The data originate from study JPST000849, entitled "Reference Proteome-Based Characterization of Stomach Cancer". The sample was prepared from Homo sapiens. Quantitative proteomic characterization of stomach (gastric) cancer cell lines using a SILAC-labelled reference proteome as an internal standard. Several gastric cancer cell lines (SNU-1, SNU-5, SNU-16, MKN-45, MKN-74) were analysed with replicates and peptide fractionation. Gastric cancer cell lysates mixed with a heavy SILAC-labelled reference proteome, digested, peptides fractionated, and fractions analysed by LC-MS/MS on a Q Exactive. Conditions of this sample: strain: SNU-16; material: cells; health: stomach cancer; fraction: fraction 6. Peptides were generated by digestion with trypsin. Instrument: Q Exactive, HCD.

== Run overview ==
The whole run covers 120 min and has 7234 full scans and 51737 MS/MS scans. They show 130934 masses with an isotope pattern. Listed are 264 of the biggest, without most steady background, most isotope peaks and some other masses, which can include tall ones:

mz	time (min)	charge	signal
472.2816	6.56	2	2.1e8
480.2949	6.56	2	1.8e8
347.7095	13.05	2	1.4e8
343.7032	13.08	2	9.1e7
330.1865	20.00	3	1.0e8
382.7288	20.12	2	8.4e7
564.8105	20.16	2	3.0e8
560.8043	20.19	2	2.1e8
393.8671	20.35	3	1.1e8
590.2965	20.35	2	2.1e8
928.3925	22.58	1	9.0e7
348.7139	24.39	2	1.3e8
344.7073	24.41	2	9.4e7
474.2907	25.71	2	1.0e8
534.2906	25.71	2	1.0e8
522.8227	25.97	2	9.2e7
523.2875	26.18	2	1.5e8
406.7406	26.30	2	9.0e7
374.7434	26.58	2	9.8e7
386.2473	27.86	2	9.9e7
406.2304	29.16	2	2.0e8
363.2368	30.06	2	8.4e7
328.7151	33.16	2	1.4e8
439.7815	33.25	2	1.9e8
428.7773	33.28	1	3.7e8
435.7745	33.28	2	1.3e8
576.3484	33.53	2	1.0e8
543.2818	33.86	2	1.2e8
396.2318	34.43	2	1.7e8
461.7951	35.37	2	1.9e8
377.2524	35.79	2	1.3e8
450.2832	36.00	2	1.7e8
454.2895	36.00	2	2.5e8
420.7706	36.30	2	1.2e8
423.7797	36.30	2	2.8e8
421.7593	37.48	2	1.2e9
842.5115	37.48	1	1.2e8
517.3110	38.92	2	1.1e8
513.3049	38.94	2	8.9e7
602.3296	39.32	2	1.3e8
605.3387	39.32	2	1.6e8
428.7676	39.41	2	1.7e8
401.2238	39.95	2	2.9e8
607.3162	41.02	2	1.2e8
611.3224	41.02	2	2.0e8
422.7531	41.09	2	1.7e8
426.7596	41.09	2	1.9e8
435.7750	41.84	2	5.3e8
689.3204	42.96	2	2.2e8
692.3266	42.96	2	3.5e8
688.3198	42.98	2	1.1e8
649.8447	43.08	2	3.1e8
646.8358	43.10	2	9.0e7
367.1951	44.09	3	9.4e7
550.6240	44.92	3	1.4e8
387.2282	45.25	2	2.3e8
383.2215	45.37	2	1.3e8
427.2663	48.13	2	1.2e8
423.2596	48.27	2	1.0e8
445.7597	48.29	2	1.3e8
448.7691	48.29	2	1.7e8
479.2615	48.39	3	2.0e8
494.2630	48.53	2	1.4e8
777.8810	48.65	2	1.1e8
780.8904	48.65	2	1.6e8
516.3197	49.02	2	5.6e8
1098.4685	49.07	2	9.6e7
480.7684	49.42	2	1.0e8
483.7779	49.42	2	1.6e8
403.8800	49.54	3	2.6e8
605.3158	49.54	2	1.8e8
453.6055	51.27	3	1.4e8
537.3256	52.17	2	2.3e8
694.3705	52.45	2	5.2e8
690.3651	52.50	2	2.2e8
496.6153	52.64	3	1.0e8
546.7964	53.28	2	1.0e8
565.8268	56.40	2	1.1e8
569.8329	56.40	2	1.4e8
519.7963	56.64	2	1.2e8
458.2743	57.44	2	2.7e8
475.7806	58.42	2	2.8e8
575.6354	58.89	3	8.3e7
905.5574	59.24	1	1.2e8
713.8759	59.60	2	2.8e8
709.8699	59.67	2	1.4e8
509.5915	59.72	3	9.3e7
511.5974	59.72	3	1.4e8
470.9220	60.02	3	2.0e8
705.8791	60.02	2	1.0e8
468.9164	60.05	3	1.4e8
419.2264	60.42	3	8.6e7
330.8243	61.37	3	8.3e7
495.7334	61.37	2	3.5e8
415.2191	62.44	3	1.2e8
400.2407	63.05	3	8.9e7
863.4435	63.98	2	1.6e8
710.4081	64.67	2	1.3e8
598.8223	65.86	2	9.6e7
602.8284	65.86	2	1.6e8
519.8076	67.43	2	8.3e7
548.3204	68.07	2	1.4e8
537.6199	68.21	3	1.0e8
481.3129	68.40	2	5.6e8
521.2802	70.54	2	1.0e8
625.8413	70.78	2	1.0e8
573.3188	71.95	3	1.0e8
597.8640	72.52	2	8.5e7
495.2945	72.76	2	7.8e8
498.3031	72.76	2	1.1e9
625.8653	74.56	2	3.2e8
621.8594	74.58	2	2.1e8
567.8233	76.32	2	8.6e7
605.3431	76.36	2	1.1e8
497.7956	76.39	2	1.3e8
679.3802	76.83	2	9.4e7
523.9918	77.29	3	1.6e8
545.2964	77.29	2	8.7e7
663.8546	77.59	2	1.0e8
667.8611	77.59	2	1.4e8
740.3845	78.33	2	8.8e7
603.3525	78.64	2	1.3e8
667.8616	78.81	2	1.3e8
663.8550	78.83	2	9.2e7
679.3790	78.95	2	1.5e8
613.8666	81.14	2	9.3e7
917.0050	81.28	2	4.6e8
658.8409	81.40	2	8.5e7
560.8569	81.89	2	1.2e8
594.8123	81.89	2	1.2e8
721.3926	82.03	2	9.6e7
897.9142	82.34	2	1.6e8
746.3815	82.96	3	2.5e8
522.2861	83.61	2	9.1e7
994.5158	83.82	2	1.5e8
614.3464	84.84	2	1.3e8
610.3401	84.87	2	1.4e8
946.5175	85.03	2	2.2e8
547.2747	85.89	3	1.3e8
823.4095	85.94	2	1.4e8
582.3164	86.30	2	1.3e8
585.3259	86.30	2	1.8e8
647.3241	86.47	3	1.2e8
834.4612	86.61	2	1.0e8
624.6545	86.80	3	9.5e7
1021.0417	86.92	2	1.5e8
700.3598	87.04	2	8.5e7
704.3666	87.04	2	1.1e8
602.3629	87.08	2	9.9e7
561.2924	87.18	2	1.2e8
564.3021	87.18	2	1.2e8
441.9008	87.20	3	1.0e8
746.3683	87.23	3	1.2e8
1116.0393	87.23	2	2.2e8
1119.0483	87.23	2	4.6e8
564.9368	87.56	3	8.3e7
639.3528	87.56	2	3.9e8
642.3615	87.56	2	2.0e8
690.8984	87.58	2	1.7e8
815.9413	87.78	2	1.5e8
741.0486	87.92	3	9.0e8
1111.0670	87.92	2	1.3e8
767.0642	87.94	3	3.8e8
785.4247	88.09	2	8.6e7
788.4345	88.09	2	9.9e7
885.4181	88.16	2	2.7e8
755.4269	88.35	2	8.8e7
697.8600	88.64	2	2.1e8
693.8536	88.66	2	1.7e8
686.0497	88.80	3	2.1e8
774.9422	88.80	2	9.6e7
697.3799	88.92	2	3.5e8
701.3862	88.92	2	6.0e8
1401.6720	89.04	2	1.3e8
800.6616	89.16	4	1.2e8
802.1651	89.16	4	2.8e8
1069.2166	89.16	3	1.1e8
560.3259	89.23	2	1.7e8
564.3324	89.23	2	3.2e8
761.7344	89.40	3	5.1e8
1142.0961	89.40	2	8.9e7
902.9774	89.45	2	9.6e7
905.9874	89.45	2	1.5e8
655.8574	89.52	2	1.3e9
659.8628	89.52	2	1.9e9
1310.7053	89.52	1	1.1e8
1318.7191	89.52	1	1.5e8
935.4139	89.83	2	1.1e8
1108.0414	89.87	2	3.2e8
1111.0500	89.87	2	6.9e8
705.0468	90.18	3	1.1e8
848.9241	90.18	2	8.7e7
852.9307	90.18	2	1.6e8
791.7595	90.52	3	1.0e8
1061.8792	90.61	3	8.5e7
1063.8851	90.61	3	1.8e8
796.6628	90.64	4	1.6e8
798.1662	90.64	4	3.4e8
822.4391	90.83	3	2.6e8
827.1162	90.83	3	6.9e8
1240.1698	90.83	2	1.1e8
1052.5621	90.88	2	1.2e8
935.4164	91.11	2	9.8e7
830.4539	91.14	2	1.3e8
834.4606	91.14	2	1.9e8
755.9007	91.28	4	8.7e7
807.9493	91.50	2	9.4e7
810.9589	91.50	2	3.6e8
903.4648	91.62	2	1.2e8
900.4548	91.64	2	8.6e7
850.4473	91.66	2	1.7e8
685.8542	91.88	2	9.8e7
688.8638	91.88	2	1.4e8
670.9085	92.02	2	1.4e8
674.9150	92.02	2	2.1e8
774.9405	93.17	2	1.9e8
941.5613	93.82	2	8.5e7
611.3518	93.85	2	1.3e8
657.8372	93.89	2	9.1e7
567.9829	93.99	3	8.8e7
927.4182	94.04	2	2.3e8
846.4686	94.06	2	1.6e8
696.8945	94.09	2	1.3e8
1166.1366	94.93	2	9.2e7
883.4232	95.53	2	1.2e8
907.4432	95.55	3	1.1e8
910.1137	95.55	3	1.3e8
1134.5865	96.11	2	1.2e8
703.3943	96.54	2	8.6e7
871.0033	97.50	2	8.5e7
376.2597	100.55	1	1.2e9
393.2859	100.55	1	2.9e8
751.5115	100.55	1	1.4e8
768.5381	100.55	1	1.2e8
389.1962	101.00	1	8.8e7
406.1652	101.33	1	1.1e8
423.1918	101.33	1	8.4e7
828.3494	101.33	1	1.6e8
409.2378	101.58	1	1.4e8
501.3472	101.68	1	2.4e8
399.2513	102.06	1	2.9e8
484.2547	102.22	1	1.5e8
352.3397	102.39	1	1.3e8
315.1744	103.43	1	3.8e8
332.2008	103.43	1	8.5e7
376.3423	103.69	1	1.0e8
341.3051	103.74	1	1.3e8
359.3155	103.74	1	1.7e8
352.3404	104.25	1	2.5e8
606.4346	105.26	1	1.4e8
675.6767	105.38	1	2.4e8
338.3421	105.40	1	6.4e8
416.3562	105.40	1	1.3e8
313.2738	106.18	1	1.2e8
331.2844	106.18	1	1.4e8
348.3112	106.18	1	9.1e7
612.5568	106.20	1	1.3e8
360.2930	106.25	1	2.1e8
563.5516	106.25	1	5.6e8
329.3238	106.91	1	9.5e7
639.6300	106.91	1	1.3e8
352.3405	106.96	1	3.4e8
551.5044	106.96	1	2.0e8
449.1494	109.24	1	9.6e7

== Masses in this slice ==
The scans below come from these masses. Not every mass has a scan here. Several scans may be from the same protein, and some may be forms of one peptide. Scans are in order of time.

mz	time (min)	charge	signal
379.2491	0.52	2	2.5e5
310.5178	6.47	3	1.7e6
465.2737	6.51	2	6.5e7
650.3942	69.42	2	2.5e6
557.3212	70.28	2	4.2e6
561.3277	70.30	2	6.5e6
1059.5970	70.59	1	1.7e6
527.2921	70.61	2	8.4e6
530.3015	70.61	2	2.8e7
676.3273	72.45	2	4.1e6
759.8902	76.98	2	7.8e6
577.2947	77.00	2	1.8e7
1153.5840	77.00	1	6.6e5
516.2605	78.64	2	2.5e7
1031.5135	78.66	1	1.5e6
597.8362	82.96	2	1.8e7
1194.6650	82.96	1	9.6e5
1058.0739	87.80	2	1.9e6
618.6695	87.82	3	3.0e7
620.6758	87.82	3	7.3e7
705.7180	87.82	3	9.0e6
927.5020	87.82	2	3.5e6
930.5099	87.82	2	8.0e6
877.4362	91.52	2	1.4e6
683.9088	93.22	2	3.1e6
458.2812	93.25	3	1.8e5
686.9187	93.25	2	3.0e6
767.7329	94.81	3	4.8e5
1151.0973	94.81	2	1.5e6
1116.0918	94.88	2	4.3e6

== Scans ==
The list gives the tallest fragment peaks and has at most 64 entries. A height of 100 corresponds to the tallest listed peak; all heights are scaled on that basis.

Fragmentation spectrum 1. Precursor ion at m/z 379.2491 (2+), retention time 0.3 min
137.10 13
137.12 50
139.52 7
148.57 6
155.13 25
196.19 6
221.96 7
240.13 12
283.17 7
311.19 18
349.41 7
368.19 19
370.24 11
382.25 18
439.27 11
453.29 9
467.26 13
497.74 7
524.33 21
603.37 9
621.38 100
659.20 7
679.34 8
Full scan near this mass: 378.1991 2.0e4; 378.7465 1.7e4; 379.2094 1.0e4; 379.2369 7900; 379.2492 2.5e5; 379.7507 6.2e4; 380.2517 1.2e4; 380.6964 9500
Ranking: {"K(+8)PAAAGVK(+8)": "99%"}
Matched peaks: y1 (155.13) | y4 (382.25) | y5 (453.29) | y6 (524.33) | y7 (621.38) | y7 2+ (311.19) | b7 (603.37) | y1-H2O (137.12) | precursor-H2O 2+ (370.24) | int. PAA (240.13) | int. PAAAG (368.19) | int. PAAAGV (467.26)

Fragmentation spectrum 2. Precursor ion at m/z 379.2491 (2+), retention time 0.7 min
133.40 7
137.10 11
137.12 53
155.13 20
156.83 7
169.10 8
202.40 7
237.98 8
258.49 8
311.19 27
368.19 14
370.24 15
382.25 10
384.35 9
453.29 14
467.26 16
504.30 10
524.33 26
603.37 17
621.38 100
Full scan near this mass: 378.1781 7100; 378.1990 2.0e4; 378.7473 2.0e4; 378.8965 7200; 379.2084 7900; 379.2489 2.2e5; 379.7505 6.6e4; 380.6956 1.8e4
The same precursor as scan 1 and at about the same time. The peaks in common include that scan's b7, y1, y4, y5, y6, y7 and y7 2+.
Ranking: {"K(+8)PAAAGVK(+8)": "99%"}
Matched peaks: y1 (155.13) | y4 (382.25) | y5 (453.29) | y6 (524.33) | y7 (621.38) | y7 2+ (311.19) | b6 (504.30) | b7 (603.37) | y1-H2O (137.12) | int. PA (169.10) | int. PAAAG (368.19) | int. PAAAGV (467.26)

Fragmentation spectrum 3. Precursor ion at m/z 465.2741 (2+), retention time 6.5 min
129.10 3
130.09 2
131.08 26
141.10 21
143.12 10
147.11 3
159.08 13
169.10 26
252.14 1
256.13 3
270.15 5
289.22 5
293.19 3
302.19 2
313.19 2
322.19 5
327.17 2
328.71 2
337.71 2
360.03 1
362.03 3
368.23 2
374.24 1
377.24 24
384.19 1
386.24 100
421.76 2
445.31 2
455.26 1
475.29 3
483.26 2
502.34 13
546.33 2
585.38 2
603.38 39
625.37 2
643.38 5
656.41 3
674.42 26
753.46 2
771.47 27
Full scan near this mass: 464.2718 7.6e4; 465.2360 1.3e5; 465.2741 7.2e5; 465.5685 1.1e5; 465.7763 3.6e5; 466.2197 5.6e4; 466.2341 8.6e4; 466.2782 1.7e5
Ranking: {"APSATGK(+8)GPK(+8)": "99%"}
Matched peaks: y4 (445.31) | y5 (502.34) | y6 (603.38) | y6 2+ (302.19) | y7 (674.42) | y7 2+ (337.71) | b2 (169.10) | b3 (256.13) | b4 (327.17) | y6-H2O (585.38) | y6-H2O 2+ (293.19) | y7-H2O (656.41) | y7-H2O 2+ (328.71) | a2 (141.10)

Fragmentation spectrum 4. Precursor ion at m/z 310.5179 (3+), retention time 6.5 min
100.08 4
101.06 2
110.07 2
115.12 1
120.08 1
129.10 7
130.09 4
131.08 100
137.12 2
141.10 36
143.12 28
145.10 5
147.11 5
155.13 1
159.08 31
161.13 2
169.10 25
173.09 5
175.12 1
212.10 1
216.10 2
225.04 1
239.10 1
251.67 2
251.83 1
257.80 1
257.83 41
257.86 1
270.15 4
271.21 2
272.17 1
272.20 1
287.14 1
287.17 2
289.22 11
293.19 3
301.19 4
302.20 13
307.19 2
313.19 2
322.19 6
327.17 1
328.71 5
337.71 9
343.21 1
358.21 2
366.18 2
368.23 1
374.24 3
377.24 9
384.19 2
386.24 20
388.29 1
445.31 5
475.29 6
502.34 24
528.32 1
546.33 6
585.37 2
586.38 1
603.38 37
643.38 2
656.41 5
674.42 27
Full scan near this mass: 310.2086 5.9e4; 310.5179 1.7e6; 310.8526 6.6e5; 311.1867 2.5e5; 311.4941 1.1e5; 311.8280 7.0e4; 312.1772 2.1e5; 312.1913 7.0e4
The same neutral mass as scan 3, in a different charge state and at about the same time. Recurring here: that scan's b2, b4, y4, y5, y6, y6 2+, y7 and y7 2+.
Ranking: {"APSATGK(+8)GPK(+8)": "98%"}
Matched peaks: y1 (155.13) | y4 (445.31) | y5 (502.34) | y5 2+ (251.67) | y6 (603.38) | y6 2+ (302.20) | y7 (674.42) | y7 2+ (337.71) | b2 (169.10) | b4 (327.17) | y1-H2O (137.12) | y6-H2O (585.37) | y6-H2O 2+ (293.19) | y7-H2O (656.41) | y7-H2O 2+ (328.71) | a2 (141.10)

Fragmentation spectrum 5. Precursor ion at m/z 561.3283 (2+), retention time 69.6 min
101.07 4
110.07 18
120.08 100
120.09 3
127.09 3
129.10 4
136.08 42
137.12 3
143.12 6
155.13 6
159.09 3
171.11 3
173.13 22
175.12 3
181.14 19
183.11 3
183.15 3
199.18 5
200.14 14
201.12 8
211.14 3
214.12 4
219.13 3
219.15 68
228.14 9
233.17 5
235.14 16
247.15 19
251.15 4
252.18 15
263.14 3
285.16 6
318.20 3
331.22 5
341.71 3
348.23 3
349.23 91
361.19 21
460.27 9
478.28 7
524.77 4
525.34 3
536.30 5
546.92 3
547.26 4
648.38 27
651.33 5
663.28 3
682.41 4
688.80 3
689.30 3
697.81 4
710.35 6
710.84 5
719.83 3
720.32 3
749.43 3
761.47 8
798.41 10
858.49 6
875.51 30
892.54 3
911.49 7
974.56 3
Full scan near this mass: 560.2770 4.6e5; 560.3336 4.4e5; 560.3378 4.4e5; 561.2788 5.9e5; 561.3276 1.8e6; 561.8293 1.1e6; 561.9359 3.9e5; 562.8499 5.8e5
Ranking: {"FVNLGIEPPK(+8)": "99%"}
Matched peaks: y1 (155.13) | y2 (252.18) | y3 (349.23) | y4 (478.28) | y6 (648.38) | y7 (761.47) | y8 (875.51) | b2 (247.15) | b3 (361.19) | y1-H2O (137.12) | y3-H2O (331.22) | y4-H2O (460.27) | y8-NH3 (858.49) | a2 (219.15) | int. LG-CO (143.12) | int. LG (171.11) | int. NL-CO (200.14) | int. VN (214.12) | int. NL (228.14) | int. NLG (285.16) | immonium F (120.08)

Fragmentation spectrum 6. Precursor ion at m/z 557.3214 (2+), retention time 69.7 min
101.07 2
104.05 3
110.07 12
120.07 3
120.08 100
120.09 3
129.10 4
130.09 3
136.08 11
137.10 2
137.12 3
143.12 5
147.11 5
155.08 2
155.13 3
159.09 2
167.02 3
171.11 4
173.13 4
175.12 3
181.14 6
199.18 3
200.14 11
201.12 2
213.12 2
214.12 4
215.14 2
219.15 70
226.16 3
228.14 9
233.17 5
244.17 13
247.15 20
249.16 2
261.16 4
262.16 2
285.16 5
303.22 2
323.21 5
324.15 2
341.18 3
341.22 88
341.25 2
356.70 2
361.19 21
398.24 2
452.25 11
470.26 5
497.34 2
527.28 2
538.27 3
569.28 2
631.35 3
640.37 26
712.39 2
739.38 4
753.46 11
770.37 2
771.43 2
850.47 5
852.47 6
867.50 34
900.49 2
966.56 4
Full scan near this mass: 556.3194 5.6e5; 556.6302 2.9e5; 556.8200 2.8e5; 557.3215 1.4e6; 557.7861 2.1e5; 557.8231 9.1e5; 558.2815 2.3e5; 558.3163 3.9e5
Against scan 5, the neutral mass is about 8.01 Da lighter. Shared peaks include that scan's b2 and b3. Shifted by that mass: scan 5's y1 to 147.11, y2 to 244.17, y3 to 341.22, y4 to 470.26, y6 to 640.37.
Ranking: {"FVNLGIEPPK": "99%"}
Matched peaks: y1 (147.11) | y2 (244.17) | y3 (341.22) | y4 (470.26) | y6 (640.37) | y7 (753.46) | y8 (867.50) | y9 (966.56) | b2 (247.15) | b3 (361.19) | y1-H2O (129.10) | y1-NH3 (130.09) | y2-H2O (226.16) | y3-H2O (323.21) | y4-H2O (452.25) | y8-NH3 (850.47) | b8-H2O (852.47) | a2 (219.15) | int. LG-CO (143.12) | int. LG (171.11) | int. NL-CO (200.14) | int. VN (214.12) | int. NL (228.14) | int. NLG (285.16) | int. NLGI (398.24) | immonium F (120.08)

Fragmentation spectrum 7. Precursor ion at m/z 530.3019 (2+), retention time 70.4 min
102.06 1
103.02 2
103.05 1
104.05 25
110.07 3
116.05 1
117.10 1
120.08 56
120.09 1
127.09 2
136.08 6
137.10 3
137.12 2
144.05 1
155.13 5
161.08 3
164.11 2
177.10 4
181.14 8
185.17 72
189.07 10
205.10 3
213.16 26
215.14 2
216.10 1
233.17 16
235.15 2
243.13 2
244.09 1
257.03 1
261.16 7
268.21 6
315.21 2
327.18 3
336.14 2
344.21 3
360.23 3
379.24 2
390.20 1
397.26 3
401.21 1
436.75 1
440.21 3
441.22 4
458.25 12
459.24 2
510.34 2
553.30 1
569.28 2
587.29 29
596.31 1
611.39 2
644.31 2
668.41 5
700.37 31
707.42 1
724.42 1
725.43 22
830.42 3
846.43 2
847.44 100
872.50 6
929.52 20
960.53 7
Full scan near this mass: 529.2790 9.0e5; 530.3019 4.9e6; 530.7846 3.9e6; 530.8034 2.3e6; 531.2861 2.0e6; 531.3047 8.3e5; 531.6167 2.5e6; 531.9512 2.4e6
Ranking: {"VIFLENYR(+6)": "99%"}
Matched peaks: y1 (181.14) | y2 (344.21) | y3 (458.25) | y4 (587.29) | y5 (700.37) | y6 (847.44) | y7 (960.53) | b2 (213.16) | b3 (360.23) | y1-NH3 (164.11) | y2-NH3 (327.18) | y3-NH3 (441.22) | y4-H2O (569.28) | y6-NH3 (830.42) | a2 (185.17) | int. LE-CO (215.14) | int. EN-CO (216.10) | int. IF-CO (233.17) | int. LE (243.13) | int. EN (244.09) | int. IF (261.16) | int. FLE (390.20) | immonium E (102.06) | immonium F (120.08) | immonium Y (136.08)

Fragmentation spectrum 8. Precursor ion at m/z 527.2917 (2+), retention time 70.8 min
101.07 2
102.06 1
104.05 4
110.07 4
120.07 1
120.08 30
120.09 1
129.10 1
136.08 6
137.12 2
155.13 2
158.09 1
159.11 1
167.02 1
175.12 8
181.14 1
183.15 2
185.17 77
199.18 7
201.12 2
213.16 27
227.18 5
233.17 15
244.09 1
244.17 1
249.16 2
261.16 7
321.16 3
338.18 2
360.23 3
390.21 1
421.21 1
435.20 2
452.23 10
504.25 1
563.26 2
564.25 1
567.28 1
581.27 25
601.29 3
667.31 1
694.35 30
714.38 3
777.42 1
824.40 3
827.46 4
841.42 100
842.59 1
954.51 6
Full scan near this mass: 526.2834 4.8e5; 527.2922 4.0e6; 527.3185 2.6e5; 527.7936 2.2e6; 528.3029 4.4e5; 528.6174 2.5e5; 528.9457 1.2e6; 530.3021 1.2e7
Relative to scan 7, this peptide measures about 6.02 Da lighter. The peaks in common include scan 7's b2 and b3. Shifted by that mass: scan 7's y1 to 175.12, y2 to 338.18, y3 to 452.23, y4 to 581.27, y5 to 694.35.
Ranking: {"VIFLENYR": "99%"}
Matched peaks: y1 (175.12) | y2 (338.18) | y3 (452.23) | y4 (581.27) | y5 (694.35) | y6 (841.42) | y6 2+ (421.21) | y7 (954.51) | b2 (213.16) | b3 (360.23) | y1-NH3 (158.09) | y2-NH3 (321.16) | y3-NH3 (435.20) | y4-H2O (563.26) | y6-NH3 (824.40) | a2 (185.17) | int. IF-CO (233.17) | int. EN (244.09) | int. IF (261.16) | int. FLE (390.21) | int. FLEN (504.25) | immonium E (102.06) | immonium F (120.08) | immonium Y (136.08)

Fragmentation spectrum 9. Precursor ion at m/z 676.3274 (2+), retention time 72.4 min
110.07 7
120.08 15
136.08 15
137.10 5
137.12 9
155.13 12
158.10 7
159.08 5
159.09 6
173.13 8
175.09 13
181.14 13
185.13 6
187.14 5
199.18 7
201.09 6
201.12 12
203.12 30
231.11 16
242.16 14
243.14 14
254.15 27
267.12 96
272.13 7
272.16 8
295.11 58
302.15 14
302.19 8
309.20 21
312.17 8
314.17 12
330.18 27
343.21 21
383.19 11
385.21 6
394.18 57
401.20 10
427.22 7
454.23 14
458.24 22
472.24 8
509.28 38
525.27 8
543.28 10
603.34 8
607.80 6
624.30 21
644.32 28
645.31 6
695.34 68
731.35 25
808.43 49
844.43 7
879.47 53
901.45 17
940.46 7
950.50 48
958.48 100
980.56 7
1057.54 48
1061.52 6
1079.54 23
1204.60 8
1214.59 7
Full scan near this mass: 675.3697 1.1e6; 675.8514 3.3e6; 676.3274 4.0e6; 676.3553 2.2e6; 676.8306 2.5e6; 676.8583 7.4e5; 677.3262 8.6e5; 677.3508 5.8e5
Ranking: {"M(ox)FVGGLSWDTSK(+8)": "99%"}
Matched peaks: y1 (155.13) | y2 (242.16) | y3 (343.21) | y4 (458.24) | y5 (644.32) | y6 (731.35) | y7 (844.43) | y8 (901.45) | y9 (958.48) | y10 (1057.54) | y11 (1204.60) | b2 (295.11) | b3 (394.18) | y1-H2O (137.12) | y9-H2O (940.46) | b2-CH4SO (231.11) | b3-CH4SO (330.18) | a2 (267.12) | int. LS-CO (173.13) | int. LS (201.12) | immonium F (120.08) | immonium W (159.09)

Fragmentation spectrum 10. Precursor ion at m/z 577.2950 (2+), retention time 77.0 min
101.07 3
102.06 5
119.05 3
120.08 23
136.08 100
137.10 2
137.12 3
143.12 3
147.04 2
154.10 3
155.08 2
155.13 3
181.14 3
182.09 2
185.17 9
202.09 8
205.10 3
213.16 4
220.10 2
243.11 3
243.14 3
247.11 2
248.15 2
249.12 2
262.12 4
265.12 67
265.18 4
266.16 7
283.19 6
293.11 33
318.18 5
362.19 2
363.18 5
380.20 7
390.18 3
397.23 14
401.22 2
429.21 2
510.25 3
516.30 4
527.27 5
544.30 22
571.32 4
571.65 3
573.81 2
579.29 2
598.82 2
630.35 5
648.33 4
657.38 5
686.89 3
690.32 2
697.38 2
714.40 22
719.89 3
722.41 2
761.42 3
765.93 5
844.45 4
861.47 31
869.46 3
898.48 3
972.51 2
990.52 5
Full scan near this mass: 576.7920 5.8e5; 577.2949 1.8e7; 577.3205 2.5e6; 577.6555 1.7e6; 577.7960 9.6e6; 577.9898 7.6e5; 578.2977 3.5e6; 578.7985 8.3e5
Ranking: {"YEFGIFNQK(+8)": "99%"}
Matched peaks: y1 (155.13) | y2 (283.19) | y3 (397.23) | y4 (544.30) | y5 (657.38) | y6 (714.40) | y7 (861.47) | y8 (990.52) | b2 (293.11) | y1-H2O (137.12) | y2-H2O (265.18) | y2-NH3 (266.16) | y3-NH3 (380.20) | y4-NH3 (527.27) | y6-NH3 (697.38) | y7-NH3 (844.45) | y8-H2O (972.51) | a2 (265.12) | int. FG (205.10) | int. NQ (243.11) | int. FN (262.12) | int. FGI (318.18) | int. FNQ (390.18) | immonium Q (101.07) | immonium E (102.06) | immonium F (120.08) | immonium Y (136.08)

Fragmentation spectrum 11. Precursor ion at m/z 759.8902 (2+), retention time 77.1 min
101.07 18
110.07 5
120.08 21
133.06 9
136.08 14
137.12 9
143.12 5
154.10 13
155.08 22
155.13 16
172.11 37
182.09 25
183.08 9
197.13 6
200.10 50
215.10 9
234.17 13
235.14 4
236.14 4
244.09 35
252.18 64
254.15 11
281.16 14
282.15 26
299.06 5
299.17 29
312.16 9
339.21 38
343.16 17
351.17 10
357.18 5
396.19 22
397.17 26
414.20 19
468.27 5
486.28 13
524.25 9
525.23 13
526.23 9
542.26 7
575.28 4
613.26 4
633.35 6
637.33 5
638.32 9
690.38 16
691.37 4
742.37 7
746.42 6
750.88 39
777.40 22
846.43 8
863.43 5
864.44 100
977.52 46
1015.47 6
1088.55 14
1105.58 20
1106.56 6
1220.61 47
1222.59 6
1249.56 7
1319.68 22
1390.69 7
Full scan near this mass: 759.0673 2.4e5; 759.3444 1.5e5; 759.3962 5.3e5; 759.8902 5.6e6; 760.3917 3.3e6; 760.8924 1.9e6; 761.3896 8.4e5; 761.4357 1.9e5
Ranking: {"QAVDQISSGFFSPK(+8)": "99%"}
Matched peaks: y1 (155.13) | y2 (252.18) | y3 (339.21) | y4 (486.28) | y5 (633.35) | y6 (690.38) | y7 (777.40) | y8 (864.44) | y9 (977.52) | y10 (1105.58) | y11 (1220.61) | y12 (1319.68) | b2 (200.10) | b3 (299.17) | b4 (414.20) | b5 (542.26) | b7 (742.37) | y1-H2O (137.12) | y2-H2O (234.17) | y4-H2O (468.27) | y8-H2O (846.43) | y10-NH3 (1088.55) | b2-H2O (182.09) | b2-NH3 (183.08) | b3-H2O (281.16) | b3-NH3 (282.15) | b4-H2O (396.19) | b4-NH3 (397.17) | b5-H2O (524.25) | b5-NH3 (525.23) | b6-H2O (637.33) | b6-NH3 (638.32) | a1 (101.07) | a2 (172.11) | precursor-H2O 2+ (750.88) | int. VD (215.10) | int. DQ (244.09) | int. VDQ (343.16) | int. DQI (357.18) | immonium F (120.08)

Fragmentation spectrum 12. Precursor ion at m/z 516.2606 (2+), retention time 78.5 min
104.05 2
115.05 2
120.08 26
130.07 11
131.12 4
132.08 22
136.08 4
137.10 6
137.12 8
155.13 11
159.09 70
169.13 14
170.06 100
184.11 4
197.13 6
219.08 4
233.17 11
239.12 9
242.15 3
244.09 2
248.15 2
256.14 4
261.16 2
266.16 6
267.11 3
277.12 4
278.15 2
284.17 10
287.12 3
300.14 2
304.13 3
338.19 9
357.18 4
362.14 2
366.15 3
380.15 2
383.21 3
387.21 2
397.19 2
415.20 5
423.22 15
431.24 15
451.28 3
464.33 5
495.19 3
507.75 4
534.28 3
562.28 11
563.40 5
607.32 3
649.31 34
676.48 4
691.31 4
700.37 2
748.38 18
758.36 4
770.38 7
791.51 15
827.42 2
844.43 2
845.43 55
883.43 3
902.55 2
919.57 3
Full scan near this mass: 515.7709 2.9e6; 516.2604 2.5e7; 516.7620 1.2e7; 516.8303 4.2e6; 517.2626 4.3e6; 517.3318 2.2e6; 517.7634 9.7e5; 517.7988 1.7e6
Ranking: {"WPVSMFEK(+8)": "99%"}
Matched peaks: y1 (155.13) | y3 (431.24) | y4 (562.28) | y5 (649.31) | y6 (748.38) | y7 (845.43) | y7 2+ (423.22) | b3 (383.21) | y1-H2O (137.12) | y2-H2O (266.16) | y7-H2O (827.42) | a2 (256.14) | precursor-NH3 2+ (507.75) | int. PV-CO (169.13) | int. PV (197.13) | int. SM (219.08) | int. FE (277.12) | int. SMF (366.15) | int. PVSM (415.20) | int. SMFE (495.19) | int. PVSMFE (691.31) | immonium M (104.05) | immonium F (120.08) | immonium W (159.09)

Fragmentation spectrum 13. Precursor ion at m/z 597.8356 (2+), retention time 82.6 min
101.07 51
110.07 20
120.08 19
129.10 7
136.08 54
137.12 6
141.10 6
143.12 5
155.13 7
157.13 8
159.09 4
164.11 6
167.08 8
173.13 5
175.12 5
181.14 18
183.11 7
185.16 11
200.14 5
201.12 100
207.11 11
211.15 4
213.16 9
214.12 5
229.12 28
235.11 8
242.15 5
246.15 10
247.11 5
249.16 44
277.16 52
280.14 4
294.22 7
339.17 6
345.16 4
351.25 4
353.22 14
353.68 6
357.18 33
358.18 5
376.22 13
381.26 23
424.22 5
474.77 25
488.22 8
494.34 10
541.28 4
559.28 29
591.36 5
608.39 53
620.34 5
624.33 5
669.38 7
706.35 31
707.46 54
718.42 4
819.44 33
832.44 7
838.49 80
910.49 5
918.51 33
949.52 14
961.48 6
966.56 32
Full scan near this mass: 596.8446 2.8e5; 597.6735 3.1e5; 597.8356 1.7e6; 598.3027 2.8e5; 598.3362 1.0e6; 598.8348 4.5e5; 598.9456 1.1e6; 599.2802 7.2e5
Ranking: {"DLQMVNISLR(+6)": "99%"}
Matched peaks: y1 (181.14) | y2 (294.22) | y3 (381.26) | y4 (494.34) | y5 (608.39) | y6 (707.46) | y7 (838.49) | y8 (966.56) | b2 (229.12) | b3 (357.18) | b4 (488.22) | y1-NH3 (164.11) | y5-NH3 (591.36) | y8-NH3 (949.52) | y8-H2O 2+ (474.77) | b3-H2O (339.17) | a2 (201.12) | int. VN (214.12) | int. LQ (242.15) | int. MVN (345.16) | immonium Q (101.07)

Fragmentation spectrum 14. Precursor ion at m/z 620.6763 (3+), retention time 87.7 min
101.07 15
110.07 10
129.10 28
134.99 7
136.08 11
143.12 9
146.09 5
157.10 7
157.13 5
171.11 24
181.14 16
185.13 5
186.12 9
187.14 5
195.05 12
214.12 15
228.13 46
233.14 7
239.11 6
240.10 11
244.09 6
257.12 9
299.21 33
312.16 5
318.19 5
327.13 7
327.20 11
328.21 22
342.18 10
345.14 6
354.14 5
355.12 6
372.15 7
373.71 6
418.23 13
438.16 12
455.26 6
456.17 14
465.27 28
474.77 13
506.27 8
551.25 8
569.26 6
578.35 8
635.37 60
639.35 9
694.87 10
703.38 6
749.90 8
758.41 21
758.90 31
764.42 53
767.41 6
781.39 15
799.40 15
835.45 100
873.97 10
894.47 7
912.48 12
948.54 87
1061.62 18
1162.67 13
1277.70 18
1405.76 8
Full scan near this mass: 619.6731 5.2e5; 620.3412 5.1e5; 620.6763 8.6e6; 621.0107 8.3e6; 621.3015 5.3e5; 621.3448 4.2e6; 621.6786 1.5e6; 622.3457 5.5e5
Ranking: {"IGGVQQDTILAEGLHFR(+6)": "99%"}
Matched peaks: y1 (181.14) | y2 (328.21) | y3 (465.27) | y3 2+ (233.14) | y4 (578.35) | y5 (635.37) | y5 2+ (318.19) | y6 (764.42) | y7 (835.45) | y7 2+ (418.23) | y8 (948.54) | y8 2+ (474.77) | y9 (1061.62) | y10 (1162.67) | y11 (1277.70) | y11 2+ (639.35) | y12 (1405.76) | y12 2+ (703.38) | y13 2+ (767.41) | y16 2+ (873.97) | b2 (171.11) | b3 (228.13) | b4 (327.20) | b5 (455.26) | b8 (799.40) | b9 (912.48) | y6-H2O 2+ (373.71) | y12-NH3 2+ (694.87) | y13-NH3 2+ (758.90) | b8-H2O (781.39) | b9-H2O (894.47) | a2 (143.12) | a4 (299.21) | int. GV-CO (129.10) | int. GV (157.10) | int. LA-CO (157.13) | int. LA (185.13) | int. GGV (214.12) | int. QD (244.09) | int. QQ (257.12) | int. QDT-H2O (327.13) | int. GGVQ (342.18) | int. QDT (345.14) | int. QQD (372.15) | immonium Q (101.07) | immonium H (110.07)

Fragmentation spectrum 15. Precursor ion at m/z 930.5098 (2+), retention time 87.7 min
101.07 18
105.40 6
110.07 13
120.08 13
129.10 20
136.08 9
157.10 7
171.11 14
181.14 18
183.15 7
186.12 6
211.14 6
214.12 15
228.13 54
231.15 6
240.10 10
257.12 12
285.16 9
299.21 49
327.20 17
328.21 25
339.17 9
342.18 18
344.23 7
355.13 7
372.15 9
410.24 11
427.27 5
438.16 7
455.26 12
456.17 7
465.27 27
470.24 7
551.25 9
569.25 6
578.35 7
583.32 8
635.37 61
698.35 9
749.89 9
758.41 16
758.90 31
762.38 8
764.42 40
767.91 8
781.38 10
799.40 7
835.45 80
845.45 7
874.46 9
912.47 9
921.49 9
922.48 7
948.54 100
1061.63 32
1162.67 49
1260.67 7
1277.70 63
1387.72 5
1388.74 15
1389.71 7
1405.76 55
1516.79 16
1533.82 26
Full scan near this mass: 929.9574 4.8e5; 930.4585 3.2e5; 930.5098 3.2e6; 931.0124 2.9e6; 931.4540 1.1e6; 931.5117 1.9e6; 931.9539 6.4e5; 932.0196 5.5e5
Same neutral mass as scan 14, in a different charge state and at about the same time. Recurring here: that scan's y5, y6, y7, y8, y9, y10, y11 and y12.
Ranking: {"IGGVQQDTILAEGLHFR(+6)": "99%"}
Matched peaks: y1 (181.14) | y2 (328.21) | y3 (465.27) | y4 (578.35) | y5 (635.37) | y6 (764.42) | y7 (835.45) | y8 (948.54) | y9 (1061.63) | y10 (1162.67) | y11 (1277.70) | y12 (1405.76) | y13 (1533.82) | y15 2+ (845.45) | b2 (171.11) | b3 (228.13) | b4 (327.20) | b5 (455.26) | b6 (583.32) | b7 (698.35) | b8 (799.40) | b9 (912.47) | y11-NH3 (1260.67) | y12-NH3 (1388.74) | y13-NH3 (1516.79) | y13-NH3 2+ (758.90) | b8-H2O (781.38) | b15-NH3 2+ (758.41) | a4 (299.21) | a5 (427.27) | precursor-H2O 2+ (921.49) | int. GV-CO (129.10) | int. GV (157.10) | int. GGV (214.12) | int. QQ (257.12) | int. GVQ (285.16) | int. GGVQ (342.18) | int. QQD (372.15) | immonium Q (101.07) | immonium H (110.07) | immonium F (120.08)

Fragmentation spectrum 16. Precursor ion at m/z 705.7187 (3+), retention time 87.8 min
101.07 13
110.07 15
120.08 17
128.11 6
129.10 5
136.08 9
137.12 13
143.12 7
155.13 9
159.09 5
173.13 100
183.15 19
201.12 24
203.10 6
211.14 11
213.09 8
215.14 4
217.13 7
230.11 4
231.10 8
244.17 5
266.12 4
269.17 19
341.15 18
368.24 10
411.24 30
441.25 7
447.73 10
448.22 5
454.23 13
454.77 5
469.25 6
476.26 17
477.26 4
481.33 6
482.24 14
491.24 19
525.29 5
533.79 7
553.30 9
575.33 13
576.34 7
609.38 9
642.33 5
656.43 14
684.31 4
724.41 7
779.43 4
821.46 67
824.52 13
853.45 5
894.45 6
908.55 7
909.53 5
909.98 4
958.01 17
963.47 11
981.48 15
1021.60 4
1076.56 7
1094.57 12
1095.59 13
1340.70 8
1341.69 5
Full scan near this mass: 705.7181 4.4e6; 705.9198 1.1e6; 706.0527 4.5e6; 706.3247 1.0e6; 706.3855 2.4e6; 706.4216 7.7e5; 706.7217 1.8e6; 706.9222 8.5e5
Ranking: {"TVPLAGHVGFDSLPDQLVNK(+8)": "99%"}
Matched peaks: y1 (155.13) | y2 (269.17) | y3 (368.24) | y4 (481.33) | y5 (609.38) | y6 (724.41) | y7 (821.46) | y7 2+ (411.24) | y12 (1340.70) | y18 2+ (958.01) | b2 (201.12) | b11 (1094.57) | y1-H2O (137.12) | b11-H2O (1076.56) | a2 (173.13) | int. PL-CO (183.15) | int. PL (211.14) | int. PD (213.09) | int. AGH (266.12) | int. PDQ (341.15) | int. LPDQ (454.23) | int. PLAGH (476.26) | int. PDQLV (553.30) | int. PLAGHV (575.33) | immonium Q (101.07) | immonium H (110.07) | immonium F (120.08)

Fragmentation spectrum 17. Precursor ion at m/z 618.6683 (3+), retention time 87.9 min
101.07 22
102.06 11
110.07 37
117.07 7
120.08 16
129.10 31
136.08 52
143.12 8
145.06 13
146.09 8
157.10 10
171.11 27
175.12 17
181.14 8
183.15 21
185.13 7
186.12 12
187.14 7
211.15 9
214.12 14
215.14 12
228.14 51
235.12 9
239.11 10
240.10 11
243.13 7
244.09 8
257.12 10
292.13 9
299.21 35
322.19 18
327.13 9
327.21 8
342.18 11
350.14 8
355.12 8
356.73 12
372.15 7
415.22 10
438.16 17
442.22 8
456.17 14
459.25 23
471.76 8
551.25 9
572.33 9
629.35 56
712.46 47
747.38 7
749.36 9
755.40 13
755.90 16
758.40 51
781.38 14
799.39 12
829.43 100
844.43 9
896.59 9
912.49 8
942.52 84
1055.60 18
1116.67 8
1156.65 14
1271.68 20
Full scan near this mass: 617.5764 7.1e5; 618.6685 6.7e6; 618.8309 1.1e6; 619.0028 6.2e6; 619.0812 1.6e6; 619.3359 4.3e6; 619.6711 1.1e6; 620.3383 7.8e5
Relative to scan 15, the neutral mass is about 6.02 Da lighter. Shared peaks include scan 15's b2, b3, b4, b8 and b9. Moved by the same mass: scan 15's y1 to 175.12, y2 to 322.19, y3 to 459.25, y4 to 572.33, y5 to 629.35.
Ranking: {"IGGVQQDTILAEGLHFR": "99%"}
Matched peaks: y1 (175.12) | y2 (322.19) | y3 (459.25) | y4 (572.33) | y5 (629.35) | y6 (758.40) | y7 (829.43) | y7 2+ (415.22) | y8 (942.52) | y8 2+ (471.76) | y9 (1055.60) | y10 (1156.65) | y11 (1271.68) | b2 (171.11) | b3 (228.14) | b4 (327.21) | b8 (799.39) | b9 (912.49) | y3-NH3 (442.22) | y13-H2O 2+ (755.40) | y13-NH3 2+ (755.90) | b8-H2O (781.38) | a2 (143.12) | a4 (299.21) | int. GV-CO (129.10) | int. GV (157.10) | int. LA (185.13) | int. TI-CO (187.14) | int. GGV (214.12) | int. TI (215.14) | int. QD (244.09) | int. QQ (257.12) | int. GGVQ (342.18) | int. QQD (372.15) | immonium Q (101.07) | immonium E (102.06) | immonium H (110.07) | immonium F (120.08)

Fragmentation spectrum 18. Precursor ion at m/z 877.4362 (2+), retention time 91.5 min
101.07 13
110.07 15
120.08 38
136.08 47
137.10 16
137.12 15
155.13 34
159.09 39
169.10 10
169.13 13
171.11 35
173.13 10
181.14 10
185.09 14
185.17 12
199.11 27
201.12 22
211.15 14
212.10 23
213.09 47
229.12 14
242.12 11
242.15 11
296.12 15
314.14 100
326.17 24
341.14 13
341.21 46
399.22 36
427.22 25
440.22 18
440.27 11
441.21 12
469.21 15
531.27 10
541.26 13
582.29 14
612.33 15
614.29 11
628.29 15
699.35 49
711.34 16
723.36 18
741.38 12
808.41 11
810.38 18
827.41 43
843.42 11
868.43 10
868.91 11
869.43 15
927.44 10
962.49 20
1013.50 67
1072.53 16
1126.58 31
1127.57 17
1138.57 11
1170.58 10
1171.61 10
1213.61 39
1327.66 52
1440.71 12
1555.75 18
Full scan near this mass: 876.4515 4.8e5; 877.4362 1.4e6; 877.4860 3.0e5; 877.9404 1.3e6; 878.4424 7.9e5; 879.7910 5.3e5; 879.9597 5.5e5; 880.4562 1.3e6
Ranking: {"TPDINSLWQSGDVWK(+8)": "99%"}
Matched peaks: y1 (155.13) | y2 (341.21) | y3 (440.27) | y5 (612.33) | y6 (699.35) | y7 (827.41) | y8 (1013.50) | y9 (1126.58) | y10 (1213.61) | y11 (1327.66) | y12 (1440.71) | y13 (1555.75) | b2 (199.11) | b3 (314.14) | b4 (427.22) | b5 (541.26) | b6 (628.29) | b7 (741.38) | y1-H2O (137.12) | y7-NH3 (810.38) | b3-H2O (296.12) | b7-H2O (723.36) | a2 (171.11) | a4 (399.22) | precursor-H2O 2+ (868.43) | precursor-NH3 2+ (868.91) | int. SL-CO (173.13) | int. PD-CO (185.09) | int. SL (201.12) | int. PD (213.09) | int. DI (229.12) | int. PDI (326.17) | int. PDIN (440.22) | immonium Q (101.07) | immonium W (159.09)

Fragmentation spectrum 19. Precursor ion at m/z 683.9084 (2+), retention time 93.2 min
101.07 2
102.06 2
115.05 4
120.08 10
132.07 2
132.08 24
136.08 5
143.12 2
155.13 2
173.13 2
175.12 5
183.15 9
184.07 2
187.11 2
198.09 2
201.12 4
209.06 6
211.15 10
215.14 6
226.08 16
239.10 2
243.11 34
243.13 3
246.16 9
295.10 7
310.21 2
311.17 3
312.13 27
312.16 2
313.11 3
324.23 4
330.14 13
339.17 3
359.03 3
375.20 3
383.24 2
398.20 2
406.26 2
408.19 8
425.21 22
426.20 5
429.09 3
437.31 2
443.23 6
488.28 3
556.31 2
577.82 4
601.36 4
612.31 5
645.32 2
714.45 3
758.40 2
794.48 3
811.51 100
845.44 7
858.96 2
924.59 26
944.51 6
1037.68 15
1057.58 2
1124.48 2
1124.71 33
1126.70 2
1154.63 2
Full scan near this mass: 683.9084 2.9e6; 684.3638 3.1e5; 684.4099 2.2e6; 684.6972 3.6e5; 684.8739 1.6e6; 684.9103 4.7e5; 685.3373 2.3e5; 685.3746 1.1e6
Ranking: {"NQSLIPLLLEAR": "99%"}
Matched peaks: y1 (175.12) | y2 (246.16) | y3 (375.20) | y4 (488.28) | y5 (601.36) | y6 (714.45) | y7 (811.51) | y7 2+ (406.26) | y8 (924.59) | y9 (1037.68) | y10 (1124.71) | b2 (243.11) | b3 (330.14) | b4 (443.23) | b5 (556.31) | y7-NH3 (794.48) | b2-NH3 (226.08) | b3-H2O (312.13) | b3-NH3 (313.11) | b4-H2O (425.21) | b4-NH3 (426.20) | int. SL-CO (173.13) | int. IP-CO (183.15) | int. SL (201.12) | int. IP (211.15) | int. LE-CO (215.14) | int. LE (243.13) | int. LIP (324.23) | int. LIPL (437.31) | immonium Q (101.07) | immonium E (102.06)

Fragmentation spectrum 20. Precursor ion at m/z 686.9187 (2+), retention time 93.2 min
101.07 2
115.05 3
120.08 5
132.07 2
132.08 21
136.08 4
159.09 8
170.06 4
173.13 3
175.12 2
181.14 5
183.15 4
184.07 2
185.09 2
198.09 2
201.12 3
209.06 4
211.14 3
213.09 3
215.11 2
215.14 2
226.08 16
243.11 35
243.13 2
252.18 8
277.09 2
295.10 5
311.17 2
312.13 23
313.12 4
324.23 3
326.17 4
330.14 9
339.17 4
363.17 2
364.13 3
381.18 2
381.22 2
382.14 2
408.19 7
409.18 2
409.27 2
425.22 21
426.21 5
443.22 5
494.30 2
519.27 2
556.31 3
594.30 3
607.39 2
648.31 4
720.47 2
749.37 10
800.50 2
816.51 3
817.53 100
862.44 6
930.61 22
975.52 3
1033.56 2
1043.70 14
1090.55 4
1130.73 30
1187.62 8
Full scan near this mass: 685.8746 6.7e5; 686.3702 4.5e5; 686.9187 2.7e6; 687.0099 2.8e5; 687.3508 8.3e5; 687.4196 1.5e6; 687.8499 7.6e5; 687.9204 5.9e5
Compared with scan 19, the neutral mass is about 6.02 Da heavier. Shared peaks include that scan's b2, b3, b4 and b5. Shifted by that mass: scan 19's y1 to 181.14, y2 to 252.18, y3 to 381.22, y4 to 494.30, y5 to 607.39.
Ranking: {"NQSLIPLLLEAR(+6)": "99%"}
Matched peaks: y1 (181.14) | y2 (252.18) | y3 (381.22) | y4 (494.30) | y5 (607.39) | y6 (720.47) | y7 (817.53) | y7 2+ (409.27) | y8 (930.61) | y9 (1043.70) | y10 (1130.73) | b2 (243.11) | b3 (330.14) | b4 (443.22) | b5 (556.31) | y7-NH3 (800.50) | b2-NH3 (226.08) | b3-H2O (312.13) | b3-NH3 (313.12) | b4-H2O (425.22) | a2 (215.11) | int. SL-CO (173.13) | int. IP-CO (183.15) | int. SL (201.12) | int. IP (211.14) | int. LE-CO (215.14) | int. LE (243.13) | int. LIP (324.23) | immonium Q (101.07)

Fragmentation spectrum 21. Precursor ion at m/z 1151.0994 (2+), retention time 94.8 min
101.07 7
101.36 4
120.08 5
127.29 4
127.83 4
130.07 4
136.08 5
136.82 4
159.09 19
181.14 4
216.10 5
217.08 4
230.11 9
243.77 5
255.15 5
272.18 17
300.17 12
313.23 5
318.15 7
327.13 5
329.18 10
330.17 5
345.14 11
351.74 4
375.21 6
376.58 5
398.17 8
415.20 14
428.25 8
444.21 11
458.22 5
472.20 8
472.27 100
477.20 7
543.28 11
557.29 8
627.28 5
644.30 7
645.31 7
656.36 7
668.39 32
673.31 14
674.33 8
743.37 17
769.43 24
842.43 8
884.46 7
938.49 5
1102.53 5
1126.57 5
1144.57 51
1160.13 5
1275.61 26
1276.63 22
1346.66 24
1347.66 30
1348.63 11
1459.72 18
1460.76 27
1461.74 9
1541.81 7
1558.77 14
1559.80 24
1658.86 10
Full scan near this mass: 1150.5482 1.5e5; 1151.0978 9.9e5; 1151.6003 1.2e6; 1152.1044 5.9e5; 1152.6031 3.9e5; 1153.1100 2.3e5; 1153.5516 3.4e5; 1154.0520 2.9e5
Ranking: {"WLDTQVVLAMPYDTPVPGYK(+8)": "90%"}
Matched peaks: y3 (375.21) | y4 (472.27) | y6 (668.39) | y7 (769.43) | y8 (884.46) | y10 (1144.57) | y11 (1275.61) | y12 (1346.66) | y13 (1459.72) | b2 (300.17) | b3 (415.20) | b5 (644.30) | b6 (743.37) | b7 (842.43) | y10-H2O (1126.57) | b5-NH3 (627.28) | b8-NH3 (938.49) | a2 (272.18) | int. DT (217.08) | int. TQ (230.11) | int. PGY (318.15) | int. TQV (329.18) | int. LDT (330.17) | int. DTQ (345.14) | int. TQVV (428.25) | int. DTQV (444.21) | int. LDTQ (458.22) | int. PYDT (477.20) | immonium Q (101.07) | immonium Y (136.08) | immonium W (159.09) | y12 iso1 (1347.66)

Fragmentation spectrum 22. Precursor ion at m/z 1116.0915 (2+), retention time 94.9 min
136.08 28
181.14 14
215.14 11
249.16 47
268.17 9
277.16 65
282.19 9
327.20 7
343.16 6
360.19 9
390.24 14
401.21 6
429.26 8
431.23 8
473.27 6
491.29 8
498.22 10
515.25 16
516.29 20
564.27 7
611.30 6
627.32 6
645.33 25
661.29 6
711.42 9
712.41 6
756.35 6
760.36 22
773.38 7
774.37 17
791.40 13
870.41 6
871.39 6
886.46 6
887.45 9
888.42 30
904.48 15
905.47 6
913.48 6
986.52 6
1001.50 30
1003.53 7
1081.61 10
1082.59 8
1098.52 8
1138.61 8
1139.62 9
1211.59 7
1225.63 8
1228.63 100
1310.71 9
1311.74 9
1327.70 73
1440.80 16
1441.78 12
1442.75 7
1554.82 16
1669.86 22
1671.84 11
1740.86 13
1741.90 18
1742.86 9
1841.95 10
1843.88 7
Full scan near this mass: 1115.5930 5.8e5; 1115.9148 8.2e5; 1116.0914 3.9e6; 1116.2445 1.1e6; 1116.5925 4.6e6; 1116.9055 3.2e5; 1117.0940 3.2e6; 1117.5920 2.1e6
Ranking: {"IYLTADNLVLNLQDESFTR(+6)": "99%"}
Matched peaks: y1 (181.14) | y2 (282.19) | y3 (429.26) | y4 (516.29) | y5 (645.33) | y6 (760.36) | y7 (888.42) | y8 (1001.50) | y10 (1228.63) | y11 (1327.70) | y12 (1440.80) | y13 (1554.82) | y14 (1669.86) | y16 (1841.95) | b2 (277.16) | b3 (390.24) | b4 (491.29) | b7 (791.40) | b8 (904.48) | y5-H2O (627.32) | y7-H2O (870.41) | y7-NH3 (871.39) | y9-NH3 (1098.52) | y10-NH3 (1211.59) | b4-H2O (473.27) | b7-H2O (773.38) | b7-NH3 (774.37) | b8-H2O (886.46) | b8-NH3 (887.45) | b9-NH3 (986.52) | a2 (249.16) | int. LT (215.14) | int. NLV (327.20) | int. DNL (343.16) | int. LTAD (401.21) | immonium Y (136.08)

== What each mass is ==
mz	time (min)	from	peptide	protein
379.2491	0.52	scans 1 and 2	K(+8)PAAAGVK(+8)	H1-5
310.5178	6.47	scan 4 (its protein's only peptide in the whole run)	APSATGK(+8)GPK(+8)	MADD (rests on one peptide)
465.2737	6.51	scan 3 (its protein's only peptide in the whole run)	APSATGK(+8)GPK(+8)	MADD (rests on one peptide)
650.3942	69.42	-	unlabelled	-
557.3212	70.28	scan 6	FVNLGIEPPK	PSMC2
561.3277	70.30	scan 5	FVNLGIEPPK(+8)	PSMC2
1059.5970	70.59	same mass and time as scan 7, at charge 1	VIFLENYR(+6)	PYGB (or a close relative)
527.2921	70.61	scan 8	VIFLENYR	PYGB (or a close relative)
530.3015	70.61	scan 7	VIFLENYR(+6)	PYGB (or a close relative)
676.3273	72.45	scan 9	M(ox)FVGGLSWDTSK(+8)	HNRNPAB (or a close relative)
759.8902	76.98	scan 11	QAVDQISSGFFSPK(+8)	PYGB
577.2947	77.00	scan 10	YEFGIFNQK(+8)	PYGB (or a close relative)
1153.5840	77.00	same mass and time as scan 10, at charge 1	YEFGIFNQK(+8)	PYGB (or a close relative)
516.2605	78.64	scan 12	WPVSMFEK(+8)	PYGB
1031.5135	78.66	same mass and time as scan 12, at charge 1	WPVSMFEK(+8)	PYGB
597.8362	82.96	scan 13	DLQMVNISLR(+6)	PHB2
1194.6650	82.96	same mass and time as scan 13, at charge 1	DLQMVNISLR(+6)	PHB2
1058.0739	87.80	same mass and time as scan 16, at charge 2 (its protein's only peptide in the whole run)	TVPLAGHVGFDSLPDQLVNK(+8)	SEPTIN6 (rests on one peptide)
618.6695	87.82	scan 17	IGGVQQDTILAEGLHFR	PHB2
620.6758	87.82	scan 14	IGGVQQDTILAEGLHFR(+6)	PHB2
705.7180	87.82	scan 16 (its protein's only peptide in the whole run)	TVPLAGHVGFDSLPDQLVNK(+8)	SEPTIN6 (rests on one peptide)
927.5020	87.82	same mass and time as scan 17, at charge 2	IGGVQQDTILAEGLHFR	PHB2
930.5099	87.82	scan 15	IGGVQQDTILAEGLHFR(+6)	PHB2
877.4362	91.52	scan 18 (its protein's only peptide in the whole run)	TPDINSLWQSGDVWK(+8)	SAMD9 (rests on one peptide)
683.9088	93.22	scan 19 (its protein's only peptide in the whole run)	NQSLIPLLLEAR	ANKRD22 (rests on one peptide)
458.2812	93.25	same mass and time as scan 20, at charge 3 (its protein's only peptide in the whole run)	NQSLIPLLLEAR(+6)	ANKRD22 (rests on one peptide)
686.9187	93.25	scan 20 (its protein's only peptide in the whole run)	NQSLIPLLLEAR(+6)	ANKRD22 (rests on one peptide)
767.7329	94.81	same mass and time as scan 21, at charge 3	WLDTQVVLAMPYDTPVPGYK(+8)	PYGB
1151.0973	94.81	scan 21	WLDTQVVLAMPYDTPVPGYK(+8)	PYGB
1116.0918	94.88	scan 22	IYLTADNLVLNLQDESFTR(+6)	PHB2

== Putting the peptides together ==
- Scans 7, 8, 10, 11, 12 and 21: 5 peptides of Glycogen phosphorylase, brain form (PYGB, P11216). These scans cover residues 162-170, 216-235, 388-395, 643-650 and 741-754 of its 843 residues. 2 of the peptides could also come from a close relative.
- Scans 13, 14, 15, 17 and 22: 3 peptides of Prohibitin-2 (PHB2, Q99623). These scans cover residues 55-71, 98-107 and 271-289 of its 299 residues.